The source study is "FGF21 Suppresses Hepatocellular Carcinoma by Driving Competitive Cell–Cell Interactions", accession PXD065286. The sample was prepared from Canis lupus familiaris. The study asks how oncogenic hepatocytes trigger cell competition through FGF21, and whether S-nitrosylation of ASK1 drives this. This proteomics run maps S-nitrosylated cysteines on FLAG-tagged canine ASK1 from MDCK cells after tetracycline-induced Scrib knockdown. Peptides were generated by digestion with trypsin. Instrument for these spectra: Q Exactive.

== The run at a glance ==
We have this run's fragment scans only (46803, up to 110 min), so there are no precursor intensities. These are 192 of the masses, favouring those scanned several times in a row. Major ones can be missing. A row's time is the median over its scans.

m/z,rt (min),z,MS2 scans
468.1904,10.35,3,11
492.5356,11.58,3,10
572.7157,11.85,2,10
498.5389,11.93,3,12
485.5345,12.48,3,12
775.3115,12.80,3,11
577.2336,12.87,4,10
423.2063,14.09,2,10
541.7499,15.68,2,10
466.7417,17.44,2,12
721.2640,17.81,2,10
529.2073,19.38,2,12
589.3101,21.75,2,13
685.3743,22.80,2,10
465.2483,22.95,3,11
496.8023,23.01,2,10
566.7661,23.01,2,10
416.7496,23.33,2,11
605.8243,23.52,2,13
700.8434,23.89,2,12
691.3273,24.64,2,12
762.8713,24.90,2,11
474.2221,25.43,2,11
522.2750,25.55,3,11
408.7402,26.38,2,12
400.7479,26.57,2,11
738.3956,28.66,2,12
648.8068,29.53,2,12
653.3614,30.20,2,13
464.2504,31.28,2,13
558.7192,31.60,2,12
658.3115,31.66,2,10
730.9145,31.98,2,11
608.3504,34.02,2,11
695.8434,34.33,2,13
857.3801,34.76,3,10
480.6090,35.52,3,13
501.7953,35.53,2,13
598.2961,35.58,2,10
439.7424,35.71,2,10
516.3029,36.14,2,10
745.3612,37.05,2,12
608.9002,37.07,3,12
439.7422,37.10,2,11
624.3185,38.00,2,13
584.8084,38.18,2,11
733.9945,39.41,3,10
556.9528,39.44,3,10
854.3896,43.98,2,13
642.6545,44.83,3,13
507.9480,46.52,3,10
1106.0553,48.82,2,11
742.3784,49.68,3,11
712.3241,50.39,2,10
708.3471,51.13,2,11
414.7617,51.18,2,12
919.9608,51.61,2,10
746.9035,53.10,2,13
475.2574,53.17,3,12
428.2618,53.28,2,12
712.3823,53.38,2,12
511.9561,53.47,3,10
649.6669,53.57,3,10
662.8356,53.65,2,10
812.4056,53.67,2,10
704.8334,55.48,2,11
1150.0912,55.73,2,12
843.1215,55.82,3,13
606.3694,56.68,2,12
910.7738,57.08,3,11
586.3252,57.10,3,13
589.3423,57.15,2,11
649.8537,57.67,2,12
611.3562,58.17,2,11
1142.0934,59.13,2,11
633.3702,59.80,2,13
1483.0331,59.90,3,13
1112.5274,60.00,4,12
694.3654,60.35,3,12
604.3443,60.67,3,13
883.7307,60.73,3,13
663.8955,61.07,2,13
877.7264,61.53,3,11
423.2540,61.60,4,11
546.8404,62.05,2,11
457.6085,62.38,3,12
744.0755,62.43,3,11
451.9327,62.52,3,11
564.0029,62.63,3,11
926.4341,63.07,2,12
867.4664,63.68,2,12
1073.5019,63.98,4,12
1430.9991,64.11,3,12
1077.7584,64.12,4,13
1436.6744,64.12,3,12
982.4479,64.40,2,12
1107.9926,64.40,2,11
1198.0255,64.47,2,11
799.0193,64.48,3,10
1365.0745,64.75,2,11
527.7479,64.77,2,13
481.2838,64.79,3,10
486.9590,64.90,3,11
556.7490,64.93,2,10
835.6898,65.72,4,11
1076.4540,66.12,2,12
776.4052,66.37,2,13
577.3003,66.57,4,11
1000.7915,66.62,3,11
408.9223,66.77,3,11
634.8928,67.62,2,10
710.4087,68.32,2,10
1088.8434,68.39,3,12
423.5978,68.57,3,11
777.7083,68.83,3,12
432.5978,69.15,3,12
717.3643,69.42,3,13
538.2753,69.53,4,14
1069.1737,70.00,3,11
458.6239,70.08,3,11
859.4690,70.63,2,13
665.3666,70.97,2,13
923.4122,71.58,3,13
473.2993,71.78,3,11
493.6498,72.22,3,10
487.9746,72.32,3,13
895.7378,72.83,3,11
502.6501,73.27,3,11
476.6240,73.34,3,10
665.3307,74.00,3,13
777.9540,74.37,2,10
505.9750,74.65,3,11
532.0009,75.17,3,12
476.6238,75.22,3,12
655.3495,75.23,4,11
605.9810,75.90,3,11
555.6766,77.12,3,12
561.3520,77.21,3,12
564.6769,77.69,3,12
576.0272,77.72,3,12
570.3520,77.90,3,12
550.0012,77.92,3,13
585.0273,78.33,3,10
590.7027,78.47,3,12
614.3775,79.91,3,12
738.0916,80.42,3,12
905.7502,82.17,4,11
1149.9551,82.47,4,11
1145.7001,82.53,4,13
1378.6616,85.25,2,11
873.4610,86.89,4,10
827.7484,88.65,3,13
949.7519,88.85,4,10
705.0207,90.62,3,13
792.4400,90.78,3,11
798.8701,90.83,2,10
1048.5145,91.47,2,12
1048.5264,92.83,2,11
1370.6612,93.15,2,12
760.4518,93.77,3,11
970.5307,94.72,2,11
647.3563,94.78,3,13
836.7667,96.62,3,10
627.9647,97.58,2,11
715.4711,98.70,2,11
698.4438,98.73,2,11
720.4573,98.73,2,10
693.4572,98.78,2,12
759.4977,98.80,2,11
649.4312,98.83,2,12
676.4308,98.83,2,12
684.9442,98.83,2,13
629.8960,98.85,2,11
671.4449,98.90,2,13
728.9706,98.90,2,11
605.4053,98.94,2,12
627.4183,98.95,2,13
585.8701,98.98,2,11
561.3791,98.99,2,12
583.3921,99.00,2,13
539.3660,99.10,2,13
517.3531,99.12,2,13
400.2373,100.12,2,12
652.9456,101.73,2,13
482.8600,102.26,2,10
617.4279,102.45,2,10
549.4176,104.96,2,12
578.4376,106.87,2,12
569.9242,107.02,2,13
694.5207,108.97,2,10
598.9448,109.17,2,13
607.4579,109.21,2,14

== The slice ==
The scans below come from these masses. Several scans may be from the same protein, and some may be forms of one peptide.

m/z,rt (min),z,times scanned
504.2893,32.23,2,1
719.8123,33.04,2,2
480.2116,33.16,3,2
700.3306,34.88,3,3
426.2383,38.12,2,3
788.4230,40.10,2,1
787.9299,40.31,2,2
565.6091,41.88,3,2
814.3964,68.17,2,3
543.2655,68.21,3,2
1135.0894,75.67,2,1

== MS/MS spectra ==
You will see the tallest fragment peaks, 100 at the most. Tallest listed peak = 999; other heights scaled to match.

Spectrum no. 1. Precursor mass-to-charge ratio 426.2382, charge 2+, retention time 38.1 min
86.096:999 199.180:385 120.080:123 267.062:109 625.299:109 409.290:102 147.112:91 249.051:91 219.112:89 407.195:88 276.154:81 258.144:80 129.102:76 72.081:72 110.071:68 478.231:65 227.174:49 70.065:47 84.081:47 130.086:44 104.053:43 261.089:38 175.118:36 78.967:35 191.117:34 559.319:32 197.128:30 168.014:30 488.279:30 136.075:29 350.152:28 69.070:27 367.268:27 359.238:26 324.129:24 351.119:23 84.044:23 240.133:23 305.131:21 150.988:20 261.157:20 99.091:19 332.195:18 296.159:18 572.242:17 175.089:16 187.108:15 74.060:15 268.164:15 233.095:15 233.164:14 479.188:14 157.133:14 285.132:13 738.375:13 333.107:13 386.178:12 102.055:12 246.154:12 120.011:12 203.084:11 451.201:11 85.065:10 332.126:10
Fragment assignments:
- 147.112: y1
- 276.154: y2
- 407.195: y3
- 478.231: y4
- 625.299: y5
- 227.174: b2
- 129.102: y1-H2O
- 130.086: y1-NH3
- 258.144: y2-H2O
- 199.180: a2
- 175.089: int. AM-CO
- 191.117: int. FA-CO
- 203.084: int. AM
- 219.112: int. FA
- 233.095: int. ME-CO
- 233.164: int. IF-CO
- 261.089: int. ME
- 261.157: int. IF
- 332.126: int. AME
- 332.195: int. IFA
- 350.152: int. FAM
- 84.044: Imm-E-H2O
- 84.081: Imm-K-NH3
- 86.096: Imm-L/I
- 102.055: Imm-E
- 104.053: Imm-M
- 120.080: Imm-F
Candidates: {"LIFAMEK": 0.99}

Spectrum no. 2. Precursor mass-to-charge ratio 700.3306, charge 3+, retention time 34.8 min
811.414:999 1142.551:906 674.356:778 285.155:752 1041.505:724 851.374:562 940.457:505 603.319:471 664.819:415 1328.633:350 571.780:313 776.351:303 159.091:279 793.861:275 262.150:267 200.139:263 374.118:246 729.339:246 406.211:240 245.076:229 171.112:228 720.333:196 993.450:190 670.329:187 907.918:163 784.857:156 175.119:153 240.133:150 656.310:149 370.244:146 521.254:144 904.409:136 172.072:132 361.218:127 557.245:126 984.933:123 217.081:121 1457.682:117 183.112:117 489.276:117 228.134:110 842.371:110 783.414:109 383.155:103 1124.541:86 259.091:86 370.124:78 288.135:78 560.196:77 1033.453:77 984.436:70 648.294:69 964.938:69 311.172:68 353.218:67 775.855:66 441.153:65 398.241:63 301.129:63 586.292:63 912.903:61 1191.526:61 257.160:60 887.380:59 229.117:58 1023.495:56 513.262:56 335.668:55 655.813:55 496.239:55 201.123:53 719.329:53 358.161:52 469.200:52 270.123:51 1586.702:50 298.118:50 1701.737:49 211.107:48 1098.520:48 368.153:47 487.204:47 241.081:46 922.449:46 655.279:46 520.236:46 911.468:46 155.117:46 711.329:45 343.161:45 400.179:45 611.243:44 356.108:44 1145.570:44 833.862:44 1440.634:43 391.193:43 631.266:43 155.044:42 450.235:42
Fragment assignments:
- 175.119: y1
- 262.150: y2
- 361.218: y3
- 489.276: y4
- 603.319: y5
- 674.356: y6
- 811.414: y7
- 406.211: y7++
- 940.457: y8
- 1041.505: y9
- 521.254: y9++
- 1142.551: y10
- 571.780: y10++
- 1328.633: y11
- 664.819: y11++
- 1457.682: y12
- 729.339: y12++
- 1586.702: y13
- 793.861: y13++
- 1701.737: y14
- 851.374: y14++
- 907.918: y15++
- 964.938: y16++
- 993.450: y17++
- 171.112: b2
- 285.155: b3
- 398.241: b4
- 513.262: b5
- 586.292: y5-NH3
- 922.449: y8-H2O
- 1023.495: y9-H2O
- 1124.541: y10-H2O
- 655.813: y11-H2O++
- 656.310: y11-NH3++
- 1440.634: y12-NH3
- 720.333: y12-H2O++
- 784.857: y13-H2O++
- 842.371: y14-H2O++
- 984.436: y17-H2O++
- 984.933: y17-NH3++
- 496.239: b5-NH3
- 257.160: a3
- 370.244: a4
- 172.072: int. GN
- 200.139: int. NL-CO
- 201.123: int. LD-CO
- 217.081: int. DE-CO
- 228.134: int. NL
- 229.117: int. LD
- 241.081: int. EE-H2O
- 245.076: int. DE
- 259.091: int. EE
- 270.123: int. WT-H2O
- 288.135: int. WT
- 343.161: int. NLD
- 356.108: int. DEE-H2O
- 358.161: int. LDE
- 368.153: int. TEH
- 374.118: int. DEE
- 400.179: int. GNLD
- 469.200: int. TTEH
- 487.204: int. LDEE
- 560.196: int. DEEW
- 159.091: Imm-W
Candidates: {"LGNLDEEWTTEHANQVSR": 0.99}

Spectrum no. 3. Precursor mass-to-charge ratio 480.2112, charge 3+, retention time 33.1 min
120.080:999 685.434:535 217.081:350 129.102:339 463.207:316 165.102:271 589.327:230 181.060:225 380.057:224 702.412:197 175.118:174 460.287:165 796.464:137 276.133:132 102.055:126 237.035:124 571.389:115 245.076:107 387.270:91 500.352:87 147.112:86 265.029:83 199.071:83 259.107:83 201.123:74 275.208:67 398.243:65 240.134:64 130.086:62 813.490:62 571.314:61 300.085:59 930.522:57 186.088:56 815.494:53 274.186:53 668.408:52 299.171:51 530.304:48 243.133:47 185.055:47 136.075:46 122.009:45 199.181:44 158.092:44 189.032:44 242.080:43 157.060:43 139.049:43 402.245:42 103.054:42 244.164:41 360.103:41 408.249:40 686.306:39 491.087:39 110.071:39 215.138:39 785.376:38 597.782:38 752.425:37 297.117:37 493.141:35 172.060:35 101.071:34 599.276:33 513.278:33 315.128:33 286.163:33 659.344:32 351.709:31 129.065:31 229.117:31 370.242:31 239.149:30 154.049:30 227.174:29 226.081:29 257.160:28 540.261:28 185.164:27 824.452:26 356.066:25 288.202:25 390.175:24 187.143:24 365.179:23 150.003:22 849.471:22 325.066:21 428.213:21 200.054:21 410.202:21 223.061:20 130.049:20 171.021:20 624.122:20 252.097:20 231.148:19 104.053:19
Fragment assignments:
- 147.112: y1
- 275.208: y2
- 460.287: y4
- 589.327: y5
- 702.412: y6
- 351.709: y6++
- 815.494: y7
- 408.249: y7++
- 930.522: y8
- 540.261: y9++
- 597.782: y10++
- 245.076: b2
- 360.103: b3
- 624.122: b5
- 129.102: y1-H2O
- 130.086: y1-NH3
- 571.314: y5-H2O
- 286.163: y5-H2O++
- 491.087: b4-H2O
- 217.081: a2
- 297.117: int. EGQ-H2O
- 315.128: int. EGQ
- 380.057: int. DC[+45.9877]D
- 428.213: int. LEGQ
- 493.141: int. DC[+45.9877]DL
- 101.071: Imm-Q
- 102.055: Imm-E
Candidates: {"DEDC[+45.9877]DLLEGQKK": 0.90}
Looks chimeric with: FQNALLVR, 2+, precursor 480.78. Ions: y1 175.118, y2 274.186, b2 276.133, y3 387.270, b3 390.175, y4 500.352, y5 571.389, y6 685.434, y7 813.490

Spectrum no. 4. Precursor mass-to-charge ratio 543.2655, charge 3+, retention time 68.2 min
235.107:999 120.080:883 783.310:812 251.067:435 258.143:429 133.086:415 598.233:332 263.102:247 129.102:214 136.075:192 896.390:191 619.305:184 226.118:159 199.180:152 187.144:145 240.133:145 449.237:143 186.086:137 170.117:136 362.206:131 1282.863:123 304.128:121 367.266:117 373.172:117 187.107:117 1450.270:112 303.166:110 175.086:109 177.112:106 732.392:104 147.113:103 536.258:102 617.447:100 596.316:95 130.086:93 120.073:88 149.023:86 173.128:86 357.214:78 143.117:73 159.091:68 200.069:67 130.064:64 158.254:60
Fragment assignments:
- 147.113: y1
- 362.206: y3
- 449.237: y4
- 598.233: y5
- 783.310: y7
- 896.390: y8
- 263.102: b2
- 619.305: b6
- 732.392: b7
- 129.102: y1-H2O
- 130.086: y1-NH3
- 258.143: y2-NH3
- 235.107: a2
- 186.086: int. GQ
- 187.107: int. VS
- 357.214: int. VSGL
- 120.080: Imm-F
Candidates: {"DFVSGLLIGQC[+45.9877]SSQK": 0.90}

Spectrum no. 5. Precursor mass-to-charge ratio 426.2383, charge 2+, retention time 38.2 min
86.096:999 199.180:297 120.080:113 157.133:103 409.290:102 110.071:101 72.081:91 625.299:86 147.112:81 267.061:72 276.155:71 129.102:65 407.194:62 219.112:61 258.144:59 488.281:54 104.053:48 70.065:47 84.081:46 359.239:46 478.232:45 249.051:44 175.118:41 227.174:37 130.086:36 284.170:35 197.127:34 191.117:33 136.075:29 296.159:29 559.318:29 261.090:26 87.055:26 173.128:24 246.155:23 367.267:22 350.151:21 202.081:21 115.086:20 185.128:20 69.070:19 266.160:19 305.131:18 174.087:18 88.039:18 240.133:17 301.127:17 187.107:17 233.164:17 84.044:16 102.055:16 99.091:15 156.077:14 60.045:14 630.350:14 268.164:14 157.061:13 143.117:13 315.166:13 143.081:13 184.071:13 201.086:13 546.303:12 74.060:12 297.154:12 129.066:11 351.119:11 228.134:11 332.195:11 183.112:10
The same precursor as scan 1 and at about the same time. The peaks in common include scan 1's b2, y1, y2, y3, y4 and y5.
Fragment assignments:
- 147.112: y1
- 276.155: y2
- 407.194: y3
- 478.232: y4
- 625.299: y5
- 227.174: b2
- 129.102: y1-H2O
- 130.086: y1-NH3
- 258.144: y2-H2O
- 199.180: a2
- 191.117: int. FA-CO
- 219.112: int. FA
- 261.090: int. ME
- 332.195: int. IFA
- 350.151: int. FAM
- 84.044: Imm-E-H2O
- 84.081: Imm-K-NH3
- 86.096: Imm-L/I
- 102.055: Imm-E
- 104.053: Imm-M
- 120.080: Imm-F
Candidates: {"LIFAMEK": 0.98}

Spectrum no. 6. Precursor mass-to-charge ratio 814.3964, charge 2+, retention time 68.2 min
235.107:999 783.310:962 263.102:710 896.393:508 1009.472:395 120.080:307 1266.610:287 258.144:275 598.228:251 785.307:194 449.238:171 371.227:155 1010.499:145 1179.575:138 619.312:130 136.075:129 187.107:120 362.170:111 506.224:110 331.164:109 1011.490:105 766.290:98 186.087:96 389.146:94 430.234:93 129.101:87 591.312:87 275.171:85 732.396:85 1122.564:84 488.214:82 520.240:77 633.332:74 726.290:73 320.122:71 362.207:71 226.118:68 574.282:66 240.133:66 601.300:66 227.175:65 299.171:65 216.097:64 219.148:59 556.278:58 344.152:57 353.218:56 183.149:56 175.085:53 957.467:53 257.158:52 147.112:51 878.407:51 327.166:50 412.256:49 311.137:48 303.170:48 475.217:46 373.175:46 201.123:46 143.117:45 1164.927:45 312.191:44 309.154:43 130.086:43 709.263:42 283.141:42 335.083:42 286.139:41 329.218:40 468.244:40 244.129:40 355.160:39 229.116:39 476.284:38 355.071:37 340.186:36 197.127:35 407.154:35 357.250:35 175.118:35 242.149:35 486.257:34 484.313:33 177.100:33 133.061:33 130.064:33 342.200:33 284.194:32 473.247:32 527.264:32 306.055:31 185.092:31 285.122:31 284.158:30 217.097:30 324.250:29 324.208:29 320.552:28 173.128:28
The same neutral mass as scan 4, at another charge and at about the same time. Shared peaks include scan 4's b6, b7, y1, y3, y4, y5, y7 and y8.
Fragment assignments:
- 147.112: y1
- 275.171: y2
- 362.207: y3
- 449.238: y4
- 598.228: y5
- 726.290: y6
- 783.310: y7
- 896.393: y8
- 1009.472: y9
- 1122.564: y10
- 263.102: b2
- 362.170: b3
- 506.224: b5
- 619.312: b6
- 732.396: b7
- 129.101: y1-H2O
- 130.086: y1-NH3
- 257.158: y2-H2O
- 258.144: y2-NH3
- 709.263: y6-NH3
- 766.290: y7-NH3
- 488.214: b5-H2O
- 601.300: b6-H2O
- 235.107: a2
- 591.312: a6
- 186.087: int. GQ
- 187.107: int. VS
- 216.097: int. SQ
- 226.118: int. VSG-H2O
- 227.175: int. LL
- 244.129: int. VSG
- 284.194: int. GLL
- 299.171: int. IGQ
- 335.083: int. GQC[+45.9877]
- 371.227: int. SGLL
- 412.256: int. LIGQ
- 120.080: Imm-F
Candidates: {"DFVSGLLIGQC[+45.9877]SSQK": 0.90}

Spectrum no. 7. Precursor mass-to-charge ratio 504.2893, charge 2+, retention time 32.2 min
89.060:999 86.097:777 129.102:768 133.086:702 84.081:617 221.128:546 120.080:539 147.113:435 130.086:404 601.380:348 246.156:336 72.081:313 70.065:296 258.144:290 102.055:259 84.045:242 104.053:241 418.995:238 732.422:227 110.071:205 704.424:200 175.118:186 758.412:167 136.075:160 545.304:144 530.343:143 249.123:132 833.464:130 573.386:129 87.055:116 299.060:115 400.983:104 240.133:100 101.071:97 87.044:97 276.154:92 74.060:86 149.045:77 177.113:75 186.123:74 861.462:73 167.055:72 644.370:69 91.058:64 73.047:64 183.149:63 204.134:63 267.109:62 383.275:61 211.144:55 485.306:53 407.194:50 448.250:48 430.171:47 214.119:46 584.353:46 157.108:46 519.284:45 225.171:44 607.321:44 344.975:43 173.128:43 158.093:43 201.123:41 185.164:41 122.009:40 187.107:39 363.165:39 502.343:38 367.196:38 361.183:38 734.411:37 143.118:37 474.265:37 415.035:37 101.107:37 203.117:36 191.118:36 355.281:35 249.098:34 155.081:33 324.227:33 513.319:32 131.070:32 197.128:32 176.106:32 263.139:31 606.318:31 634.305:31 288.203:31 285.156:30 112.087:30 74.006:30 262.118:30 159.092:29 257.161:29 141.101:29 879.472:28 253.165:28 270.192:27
Against scan 5, the neutral mass is about 156.10 Da heavier. Shared peaks include scan 5's y1, y2 and y3. Moved by the same mass: that scan's b2 to 383.275 (b3 here).
Fragment assignments:
- 147.113: y1
- 276.154: y2
- 407.194: y3
- 270.192: b2
- 383.275: b3
- 530.343: b4
- 601.380: b5
- 732.422: b6
- 861.462: b7
- 129.102: y1-H2O
- 130.086: y1-NH3
- 258.144: y2-H2O
- 361.183: y6-NH3++
- 253.165: b2-NH3
- 513.319: b4-NH3
- 257.161: b4-NH3++
- 584.353: b5-NH3
- 355.281: a3
- 573.386: a5
- 704.424: a6
- 833.464: a7
- 84.045: Imm-E-H2O
- 84.081: Imm-K-NH3
- 86.097: Imm-L/I
- 101.107: Imm-K
- 102.055: Imm-E
- 104.053: Imm-M
- 112.087: Imm-R-NH3
- 120.080: Imm-F
Candidates: {"RLIFAMEK": 0.99}
Looks chimeric with: TFNVALDAR, 2+, precursor 503.77. Ions: y1 175.118, y2 246.156, b2 249.123, b3 363.165, y4 474.265, y5 545.304, y6 644.370, y7 758.412

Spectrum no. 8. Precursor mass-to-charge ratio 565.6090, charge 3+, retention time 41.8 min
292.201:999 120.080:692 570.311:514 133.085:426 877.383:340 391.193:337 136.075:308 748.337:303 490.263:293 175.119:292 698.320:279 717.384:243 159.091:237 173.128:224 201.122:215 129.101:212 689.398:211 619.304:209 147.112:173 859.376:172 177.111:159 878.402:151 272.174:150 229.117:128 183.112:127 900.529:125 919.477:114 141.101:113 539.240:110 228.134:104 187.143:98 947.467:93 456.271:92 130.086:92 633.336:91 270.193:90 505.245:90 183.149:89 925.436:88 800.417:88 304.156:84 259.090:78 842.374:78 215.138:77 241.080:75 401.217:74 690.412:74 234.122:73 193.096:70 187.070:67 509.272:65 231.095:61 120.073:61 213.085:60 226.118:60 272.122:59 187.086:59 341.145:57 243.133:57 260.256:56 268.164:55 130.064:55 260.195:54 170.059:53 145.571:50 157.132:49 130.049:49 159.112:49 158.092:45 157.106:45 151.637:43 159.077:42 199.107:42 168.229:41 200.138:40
Fragment assignments:
- 175.119: y1
- 304.156: y2
- 391.193: y3
- 490.263: y4
- 619.304: y5
- 748.337: y6
- 877.383: y7
- 270.193: b2
- 456.271: b3
- 570.311: b4
- 717.384: b5
- 947.467: b7
- 157.106: y1-H2O
- 158.092: y1-NH3
- 859.376: y7-H2O
- 800.417: b6-H2O
- 919.477: a7
- 120.080: Imm-F
- 159.091: Imm-W
Candidates: {"RLWNFTEEEVSER": 0.99}

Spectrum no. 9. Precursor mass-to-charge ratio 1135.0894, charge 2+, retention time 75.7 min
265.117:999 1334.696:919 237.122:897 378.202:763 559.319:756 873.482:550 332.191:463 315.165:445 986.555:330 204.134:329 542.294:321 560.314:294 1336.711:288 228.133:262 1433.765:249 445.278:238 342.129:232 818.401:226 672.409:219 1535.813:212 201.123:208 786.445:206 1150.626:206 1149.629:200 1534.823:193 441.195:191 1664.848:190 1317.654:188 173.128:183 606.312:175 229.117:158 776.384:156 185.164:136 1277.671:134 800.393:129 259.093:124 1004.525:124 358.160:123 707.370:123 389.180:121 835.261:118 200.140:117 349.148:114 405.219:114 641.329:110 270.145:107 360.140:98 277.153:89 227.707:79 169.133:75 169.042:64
Fragment assignments:
- 204.134: y2
- 332.191: y3
- 445.278: y4
- 559.319: y5
- 672.409: y6
- 786.445: y7
- 873.482: y8
- 986.555: y9
- 1149.629: y10
- 1277.671: y11
- 1334.696: y12
- 1433.765: y13
- 1534.823: y14
- 265.117: b2
- 378.202: b3
- 606.312: b5
- 315.165: y3-NH3
- 542.294: y5-NH3
- 1317.654: y12-NH3
- 818.401: b7-H2O
- 237.122: a2
- 173.128: int. TV-CO
- 200.140: int. NI-CO
- 201.123: int. TV
- 228.133: int. NI
- 229.117: int. VE
- 259.093: int. EE
- 277.153: int. YI
- 342.129: int. EET-H2O
- 349.148: int. GQY
- 358.160: int. VEE
- 360.140: int. EET
- 1150.626: y10 isotope
- 1535.813: y14 isotope
Candidates: {"TYIVEETVGQYLSNINLQGK": 0.99}

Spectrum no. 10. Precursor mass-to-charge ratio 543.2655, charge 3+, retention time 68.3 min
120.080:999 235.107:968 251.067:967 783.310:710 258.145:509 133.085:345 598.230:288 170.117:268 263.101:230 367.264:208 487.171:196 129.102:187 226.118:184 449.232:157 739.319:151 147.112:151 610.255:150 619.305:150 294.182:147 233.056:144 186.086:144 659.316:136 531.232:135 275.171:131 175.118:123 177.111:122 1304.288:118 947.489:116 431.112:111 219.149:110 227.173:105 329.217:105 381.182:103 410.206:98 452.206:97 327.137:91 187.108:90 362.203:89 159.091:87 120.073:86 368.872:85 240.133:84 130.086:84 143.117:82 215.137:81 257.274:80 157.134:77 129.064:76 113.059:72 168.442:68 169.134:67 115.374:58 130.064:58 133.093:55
The same precursor as scan 4 and at about the same time. The peaks in common include scan 4's b2, b6, y1, y3, y4, y5 and y7.
Fragment assignments:
- 147.112: y1
- 275.171: y2
- 362.203: y3
- 449.232: y4
- 598.230: y5
- 783.310: y7
- 263.101: b2
- 619.305: b6
- 129.102: y1-H2O
- 130.086: y1-NH3
- 258.145: y2-NH3
- 235.107: a2
- 186.086: int. GQ
- 187.108: int. VS
- 227.173: int. LL
- 120.080: Imm-F
Candidates: {"DFVSGLLIGQC[+45.9877]SSQK": 0.90}

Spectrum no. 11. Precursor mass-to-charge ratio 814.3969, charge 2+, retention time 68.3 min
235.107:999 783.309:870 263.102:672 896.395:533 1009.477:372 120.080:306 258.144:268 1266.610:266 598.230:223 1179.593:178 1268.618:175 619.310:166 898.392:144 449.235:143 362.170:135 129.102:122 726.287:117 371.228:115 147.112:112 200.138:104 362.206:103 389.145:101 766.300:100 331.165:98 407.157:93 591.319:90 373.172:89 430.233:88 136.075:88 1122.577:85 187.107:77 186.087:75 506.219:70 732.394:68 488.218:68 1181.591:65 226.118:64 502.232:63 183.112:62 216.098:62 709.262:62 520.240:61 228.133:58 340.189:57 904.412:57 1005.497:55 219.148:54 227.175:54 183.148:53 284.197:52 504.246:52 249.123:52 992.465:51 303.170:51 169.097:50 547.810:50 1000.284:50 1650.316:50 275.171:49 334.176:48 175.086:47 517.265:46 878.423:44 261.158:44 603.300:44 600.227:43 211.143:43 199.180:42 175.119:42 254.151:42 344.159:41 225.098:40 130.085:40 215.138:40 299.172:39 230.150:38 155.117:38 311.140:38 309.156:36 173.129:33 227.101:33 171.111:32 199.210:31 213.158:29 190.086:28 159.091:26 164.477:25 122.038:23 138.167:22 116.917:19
The same precursor as scan 6 and at about the same time. Shared peaks include that scan's y3, y4, y5, y6, y7, y8, y9 and y10.
Fragment assignments:
- 147.112: y1
- 275.171: y2
- 362.206: y3
- 449.235: y4
- 598.230: y5
- 726.287: y6
- 783.309: y7
- 896.395: y8
- 1009.477: y9
- 1122.577: y10
- 1179.593: y11
- 263.102: b2
- 362.170: b3
- 506.219: b5
- 619.310: b6
- 732.394: b7
- 129.102: y1-H2O
- 130.085: y1-NH3
- 258.144: y2-NH3
- 709.262: y6-NH3
- 992.465: y9-NH3
- 344.159: b3-H2O
- 488.218: b5-H2O
- 235.107: a2
- 334.176: a3
- 169.097: int. VS-H2O
- 171.111: int. GL
- 186.087: int. GQ
- 187.107: int. VS
- 199.180: int. LL-CO
- 216.098: int. SQ
- 227.175: int. LL
- 284.197: int. GLL
- 299.172: int. IGQ
- 371.228: int. SGLL
- 120.080: Imm-F
Candidates: {"DFVSGLLIGQC[+45.9877]SSQK": 0.90}

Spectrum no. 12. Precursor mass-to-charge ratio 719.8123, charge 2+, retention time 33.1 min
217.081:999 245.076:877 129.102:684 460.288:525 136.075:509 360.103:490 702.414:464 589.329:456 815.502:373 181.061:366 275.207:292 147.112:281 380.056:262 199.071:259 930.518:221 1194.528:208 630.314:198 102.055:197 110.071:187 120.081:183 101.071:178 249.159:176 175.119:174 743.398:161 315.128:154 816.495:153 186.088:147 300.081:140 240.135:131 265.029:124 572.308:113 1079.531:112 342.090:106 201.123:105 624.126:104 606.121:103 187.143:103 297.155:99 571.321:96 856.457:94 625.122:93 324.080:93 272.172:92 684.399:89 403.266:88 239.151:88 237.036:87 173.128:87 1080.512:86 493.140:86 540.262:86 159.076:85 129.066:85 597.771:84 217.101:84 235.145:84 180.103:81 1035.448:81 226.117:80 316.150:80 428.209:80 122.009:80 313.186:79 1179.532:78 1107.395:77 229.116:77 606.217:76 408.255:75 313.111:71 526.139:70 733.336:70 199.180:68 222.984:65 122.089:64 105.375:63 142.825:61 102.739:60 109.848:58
The same neutral mass as scan 3, in a different charge state and at about the same time. The peaks in common include scan 3's y4, y5, y6, y7, y7++, y8, y9++ and y10++.
Fragment assignments:
- 147.112: y1
- 275.207: y2
- 403.266: y3
- 460.288: y4
- 589.329: y5
- 702.414: y6
- 815.502: y7
- 408.255: y7++
- 930.518: y8
- 1079.531: y9
- 540.262: y9++
- 1194.528: y10
- 597.771: y10++
- 245.076: b2
- 360.103: b3
- 624.126: b5
- 129.102: y1-H2O
- 571.321: y5-H2O
- 572.308: y5-NH3
- 684.399: y6-H2O
- 342.090: b3-H2O
- 606.121: b5-H2O
- 217.081: a2
- 186.088: int. GQ
- 201.123: int. DL-CO
- 229.116: int. DL
- 237.036: int. DC[+45.9877]-CO
- 265.029: int. DC[+45.9877]
- 315.128: int. EGQ
- 380.056: int. DC[+45.9877]D
- 493.140: int. DC[+45.9877]DL
- 101.071: Imm-Q
- 102.055: Imm-E
Candidates: {"DEDC[+45.9877]DLLEGQKK": 0.90}

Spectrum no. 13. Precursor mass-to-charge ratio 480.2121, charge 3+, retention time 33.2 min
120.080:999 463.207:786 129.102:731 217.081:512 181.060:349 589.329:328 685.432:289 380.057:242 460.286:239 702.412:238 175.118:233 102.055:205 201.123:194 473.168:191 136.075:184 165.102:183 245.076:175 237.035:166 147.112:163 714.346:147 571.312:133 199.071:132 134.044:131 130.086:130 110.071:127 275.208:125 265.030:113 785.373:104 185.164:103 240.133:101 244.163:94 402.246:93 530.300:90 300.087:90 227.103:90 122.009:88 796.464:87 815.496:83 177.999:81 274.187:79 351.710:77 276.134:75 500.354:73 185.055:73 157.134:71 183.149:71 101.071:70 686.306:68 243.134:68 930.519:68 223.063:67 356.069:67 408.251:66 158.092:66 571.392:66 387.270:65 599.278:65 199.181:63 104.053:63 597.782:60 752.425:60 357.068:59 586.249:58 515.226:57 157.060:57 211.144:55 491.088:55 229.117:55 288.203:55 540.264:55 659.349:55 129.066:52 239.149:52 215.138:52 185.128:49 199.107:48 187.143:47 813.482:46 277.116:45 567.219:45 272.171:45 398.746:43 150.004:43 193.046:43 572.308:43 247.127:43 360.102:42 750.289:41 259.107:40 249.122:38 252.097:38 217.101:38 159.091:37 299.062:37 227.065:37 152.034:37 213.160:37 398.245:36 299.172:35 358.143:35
The same precursor as scan 3 and at about the same time. Recurring here: that scan's y5, y6, y6++, y7, y7++, y8, y9++ and y10++.
Fragment assignments:
- 147.112: y1
- 275.208: y2
- 460.286: y4
- 589.329: y5
- 702.412: y6
- 351.710: y6++
- 815.496: y7
- 408.251: y7++
- 930.519: y8
- 540.264: y9++
- 597.782: y10++
- 245.076: b2
- 360.102: b3
- 129.102: y1-H2O
- 130.086: y1-NH3
- 571.312: y5-H2O
- 572.308: y5-NH3
- 227.065: b2-H2O
- 491.088: b4-H2O
- 217.081: a2
- 380.057: int. DC[+45.9877]D
- 101.071: Imm-Q
- 102.055: Imm-E
Candidates: {"DEDC[+45.9877]DLLEGQKK": 0.90}
Looks chimeric with: FQNALLVR, 2+, precursor 480.78. Ions: y1 175.118, y2 274.187, b2 276.134, y3 387.270, y4 500.354, y5 571.392, y6 685.432

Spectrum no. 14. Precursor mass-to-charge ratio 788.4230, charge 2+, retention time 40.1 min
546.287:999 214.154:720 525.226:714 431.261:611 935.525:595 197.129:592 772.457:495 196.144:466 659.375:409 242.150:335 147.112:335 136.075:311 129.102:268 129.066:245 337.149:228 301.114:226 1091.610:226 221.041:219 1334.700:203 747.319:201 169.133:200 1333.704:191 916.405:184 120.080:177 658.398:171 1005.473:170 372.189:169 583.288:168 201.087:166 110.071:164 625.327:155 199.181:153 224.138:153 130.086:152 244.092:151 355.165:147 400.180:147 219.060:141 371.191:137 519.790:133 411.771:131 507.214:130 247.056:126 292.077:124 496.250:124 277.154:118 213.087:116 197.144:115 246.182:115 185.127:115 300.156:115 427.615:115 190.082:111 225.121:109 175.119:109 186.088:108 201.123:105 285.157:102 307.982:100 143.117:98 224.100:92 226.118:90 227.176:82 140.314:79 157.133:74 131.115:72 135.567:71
Fragment assignments:
- 147.112: y1
- 246.182: y2
- 431.261: y4
- 546.287: y5
- 659.375: y6
- 772.457: y7
- 935.525: y8
- 1091.610: y10
- 1334.700: y12
- 242.150: b2
- 371.191: b3
- 129.102: y1-H2O
- 130.086: y1-NH3
- 224.138: b2-H2O
- 225.121: b2-NH3
- 525.226: b5-NH3
- 214.154: a2
- 186.088: int. GQ
- 199.181: int. LI-CO
- 227.176: int. LI
- 244.092: int. EN
- 277.154: int. YL
- 285.157: int. GQV
- 301.114: int. ENG
- 400.180: int. ENGV
- 136.075: Imm-Y
Candidates: {"QIENGVYLIN(deam)GQVK": 0.99}

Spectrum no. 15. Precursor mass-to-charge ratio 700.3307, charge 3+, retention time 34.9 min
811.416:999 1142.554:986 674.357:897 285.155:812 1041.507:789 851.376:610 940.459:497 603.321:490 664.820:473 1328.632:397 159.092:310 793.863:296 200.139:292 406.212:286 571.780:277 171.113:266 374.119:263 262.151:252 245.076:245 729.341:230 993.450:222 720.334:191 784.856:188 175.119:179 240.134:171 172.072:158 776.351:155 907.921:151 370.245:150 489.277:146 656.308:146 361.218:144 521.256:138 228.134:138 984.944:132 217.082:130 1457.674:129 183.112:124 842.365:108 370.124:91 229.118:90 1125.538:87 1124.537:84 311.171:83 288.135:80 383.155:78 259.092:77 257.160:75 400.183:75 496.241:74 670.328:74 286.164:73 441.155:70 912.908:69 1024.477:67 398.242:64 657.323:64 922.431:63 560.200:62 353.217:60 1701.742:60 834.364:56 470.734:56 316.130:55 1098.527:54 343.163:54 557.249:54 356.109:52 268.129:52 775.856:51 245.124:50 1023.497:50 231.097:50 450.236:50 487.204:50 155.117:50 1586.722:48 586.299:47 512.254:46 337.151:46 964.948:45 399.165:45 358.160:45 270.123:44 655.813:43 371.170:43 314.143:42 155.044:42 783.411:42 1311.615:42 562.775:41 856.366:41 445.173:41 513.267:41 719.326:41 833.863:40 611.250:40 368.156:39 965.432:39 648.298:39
The same precursor as scan 2 and at about the same time. The peaks in common include scan 2's y12++, y13, y13++, y14, y14++, y15++, y16++ and y17++.
Fragment assignments:
- 175.119: y1
- 262.151: y2
- 361.218: y3
- 489.277: y4
- 603.321: y5
- 674.357: y6
- 811.416: y7
- 406.212: y7++
- 940.459: y8
- 470.734: y8++
- 1041.507: y9
- 521.256: y9++
- 1142.554: y10
- 571.780: y10++
- 1328.632: y11
- 664.820: y11++
- 1457.674: y12
- 729.341: y12++
- 1586.722: y13
- 793.863: y13++
- 1701.742: y14
- 851.376: y14++
- 907.921: y15++
- 964.948: y16++
- 993.450: y17++
- 171.113: b2
- 285.155: b3
- 398.242: b4
- 513.267: b5
- 245.124: y2-NH3
- 586.299: y5-NH3
- 1023.497: y9-H2O
- 1024.477: y9-NH3
- 512.254: y9-H2O++
- 1124.537: y10-H2O
- 562.775: y10-H2O++
- 1311.615: y11-NH3
- 655.813: y11-H2O++
- 656.308: y11-NH3++
- 720.334: y12-H2O++
- 784.856: y13-H2O++
- 842.365: y14-H2O++
- 984.944: y17-NH3++
- 268.129: b3-NH3
- 496.241: b5-NH3
- 257.160: a3
- 370.245: a4
- 172.072: int. GN
- 200.139: int. NL-CO
- 217.082: int. DE-CO
- 228.134: int. NL
- 229.118: int. LD
- 231.097: int. TE
- 245.076: int. DE
- 259.092: int. EE
- 270.123: int. WT-H2O
- 288.135: int. WT
- 314.143: int. ANQ
- 316.130: int. EW
- 343.163: int. NLD
- 356.109: int. DEE-H2O
- 358.160: int. LDE
- 368.156: int. TEH
- 374.119: int. DEE
- 400.183: int. GNLD
- 445.173: int. EEW
- 487.204: int. LDEE
- 560.200: int. DEEW
- 159.092: Imm-W
- 1125.538: y10-H2O isotope
Candidates: {"LGNLDEEWTTEHANQVSR": 0.99}

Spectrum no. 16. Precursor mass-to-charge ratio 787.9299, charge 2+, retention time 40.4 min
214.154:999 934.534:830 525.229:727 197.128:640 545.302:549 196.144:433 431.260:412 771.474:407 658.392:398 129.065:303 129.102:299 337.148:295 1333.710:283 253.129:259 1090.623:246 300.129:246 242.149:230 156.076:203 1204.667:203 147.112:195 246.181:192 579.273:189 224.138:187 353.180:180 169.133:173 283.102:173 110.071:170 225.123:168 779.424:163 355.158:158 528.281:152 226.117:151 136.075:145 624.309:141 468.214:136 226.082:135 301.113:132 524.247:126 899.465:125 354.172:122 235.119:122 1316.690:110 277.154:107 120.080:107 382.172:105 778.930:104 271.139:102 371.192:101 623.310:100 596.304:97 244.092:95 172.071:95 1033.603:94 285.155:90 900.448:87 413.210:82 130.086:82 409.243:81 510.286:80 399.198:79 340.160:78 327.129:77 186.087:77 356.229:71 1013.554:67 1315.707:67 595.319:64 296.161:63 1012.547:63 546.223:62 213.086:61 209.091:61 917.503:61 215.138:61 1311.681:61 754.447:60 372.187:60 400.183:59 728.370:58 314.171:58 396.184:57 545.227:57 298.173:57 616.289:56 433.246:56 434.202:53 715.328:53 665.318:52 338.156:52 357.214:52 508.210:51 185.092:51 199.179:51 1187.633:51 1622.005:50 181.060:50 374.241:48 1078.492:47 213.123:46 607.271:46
Against scan 14, the neutral mass is about 0.99 Da lighter. Recurring here: scan 14's b2, b3, y1, y2 and y4. Moved by the same mass: scan 14's y5 to 545.302, y6 to 658.392, y7 to 771.474, y8 to 934.534, y10 to 1090.623.
Fragment assignments:
- 147.112: y1
- 246.181: y2
- 374.241: y3
- 431.260: y4
- 545.302: y5
- 658.392: y6
- 771.474: y7
- 934.534: y8
- 1033.603: y9
- 1090.623: y10
- 1204.667: y11
- 1333.710: y12
- 242.149: b2
- 371.192: b3
- 129.102: y1-H2O
- 130.086: y1-NH3
- 356.229: y3-H2O
- 357.214: y3-NH3
- 528.281: y5-NH3
- 754.447: y7-NH3
- 917.503: y8-NH3
- 1187.633: y11-NH3
- 1315.707: y12-H2O
- 1316.690: y12-NH3
- 224.138: b2-H2O
- 225.123: b2-NH3
- 353.180: b3-H2O
- 524.247: b5-H2O
- 525.229: b5-NH3
- 623.310: b6-H2O
- 899.465: b8-H2O
- 900.448: b8-NH3
- 1012.547: b9-H2O
- 214.154: a2
- 778.930: precursor-H2O++
- 172.071: int. NG
- 186.087: int. GQ
- 226.082: int. EN-H2O
- 244.092: int. EN
- 271.139: int. NGV
- 277.154: int. YL
- 283.102: int. ENG-H2O
- 285.155: int. ING
- 300.129: int. NGQ
- 301.113: int. ENG
- 399.198: int. NGQV
- 400.183: int. ENGV
- 413.210: int. INGQ
- 433.246: int. GVYL
- 434.202: int. NGVY
- 136.075: Imm-Y
- 779.424: precursor-H2O++ isotope
- 1013.554: b9-H2O isotope
Candidates: {"QIENGVYLINGQVK": 0.99}

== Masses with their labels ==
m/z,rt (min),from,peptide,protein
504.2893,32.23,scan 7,RLIFAMEK,ODR4
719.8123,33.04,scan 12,DEDC[+45.9877]DLLEGQKK,ODR4
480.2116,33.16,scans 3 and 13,DEDC[+45.9877]DLLEGQKK,ODR4
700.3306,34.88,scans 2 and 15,LGNLDEEWTTEHANQVSR,ODR4
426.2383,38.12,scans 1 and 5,LIFAMEK,ODR4
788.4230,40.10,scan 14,QIENGVYLIN(deam)GQVK,ODR4
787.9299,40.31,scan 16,QIENGVYLINGQVK,ODR4
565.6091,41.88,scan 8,RLWNFTEEEVSER,ODR4
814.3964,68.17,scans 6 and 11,DFVSGLLIGQC[+45.9877]SSQK,ODR4
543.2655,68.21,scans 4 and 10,DFVSGLLIGQC[+45.9877]SSQK,ODR4
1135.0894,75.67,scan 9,TYIVEETVGQYLSNINLQGK,ODR4

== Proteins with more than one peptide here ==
- Scans 1, 2, 3, 4, 5, 6, 7, 8, 9, 10, 11, 12, 13, 14, 15 and 16: 8 peptides of Protein odr-4 homolog (ODR4, A0A8P0NFG4). These scans cover residues 4-38, 65-82, 111-118, 124-136 and 215-240 of its 457 residues.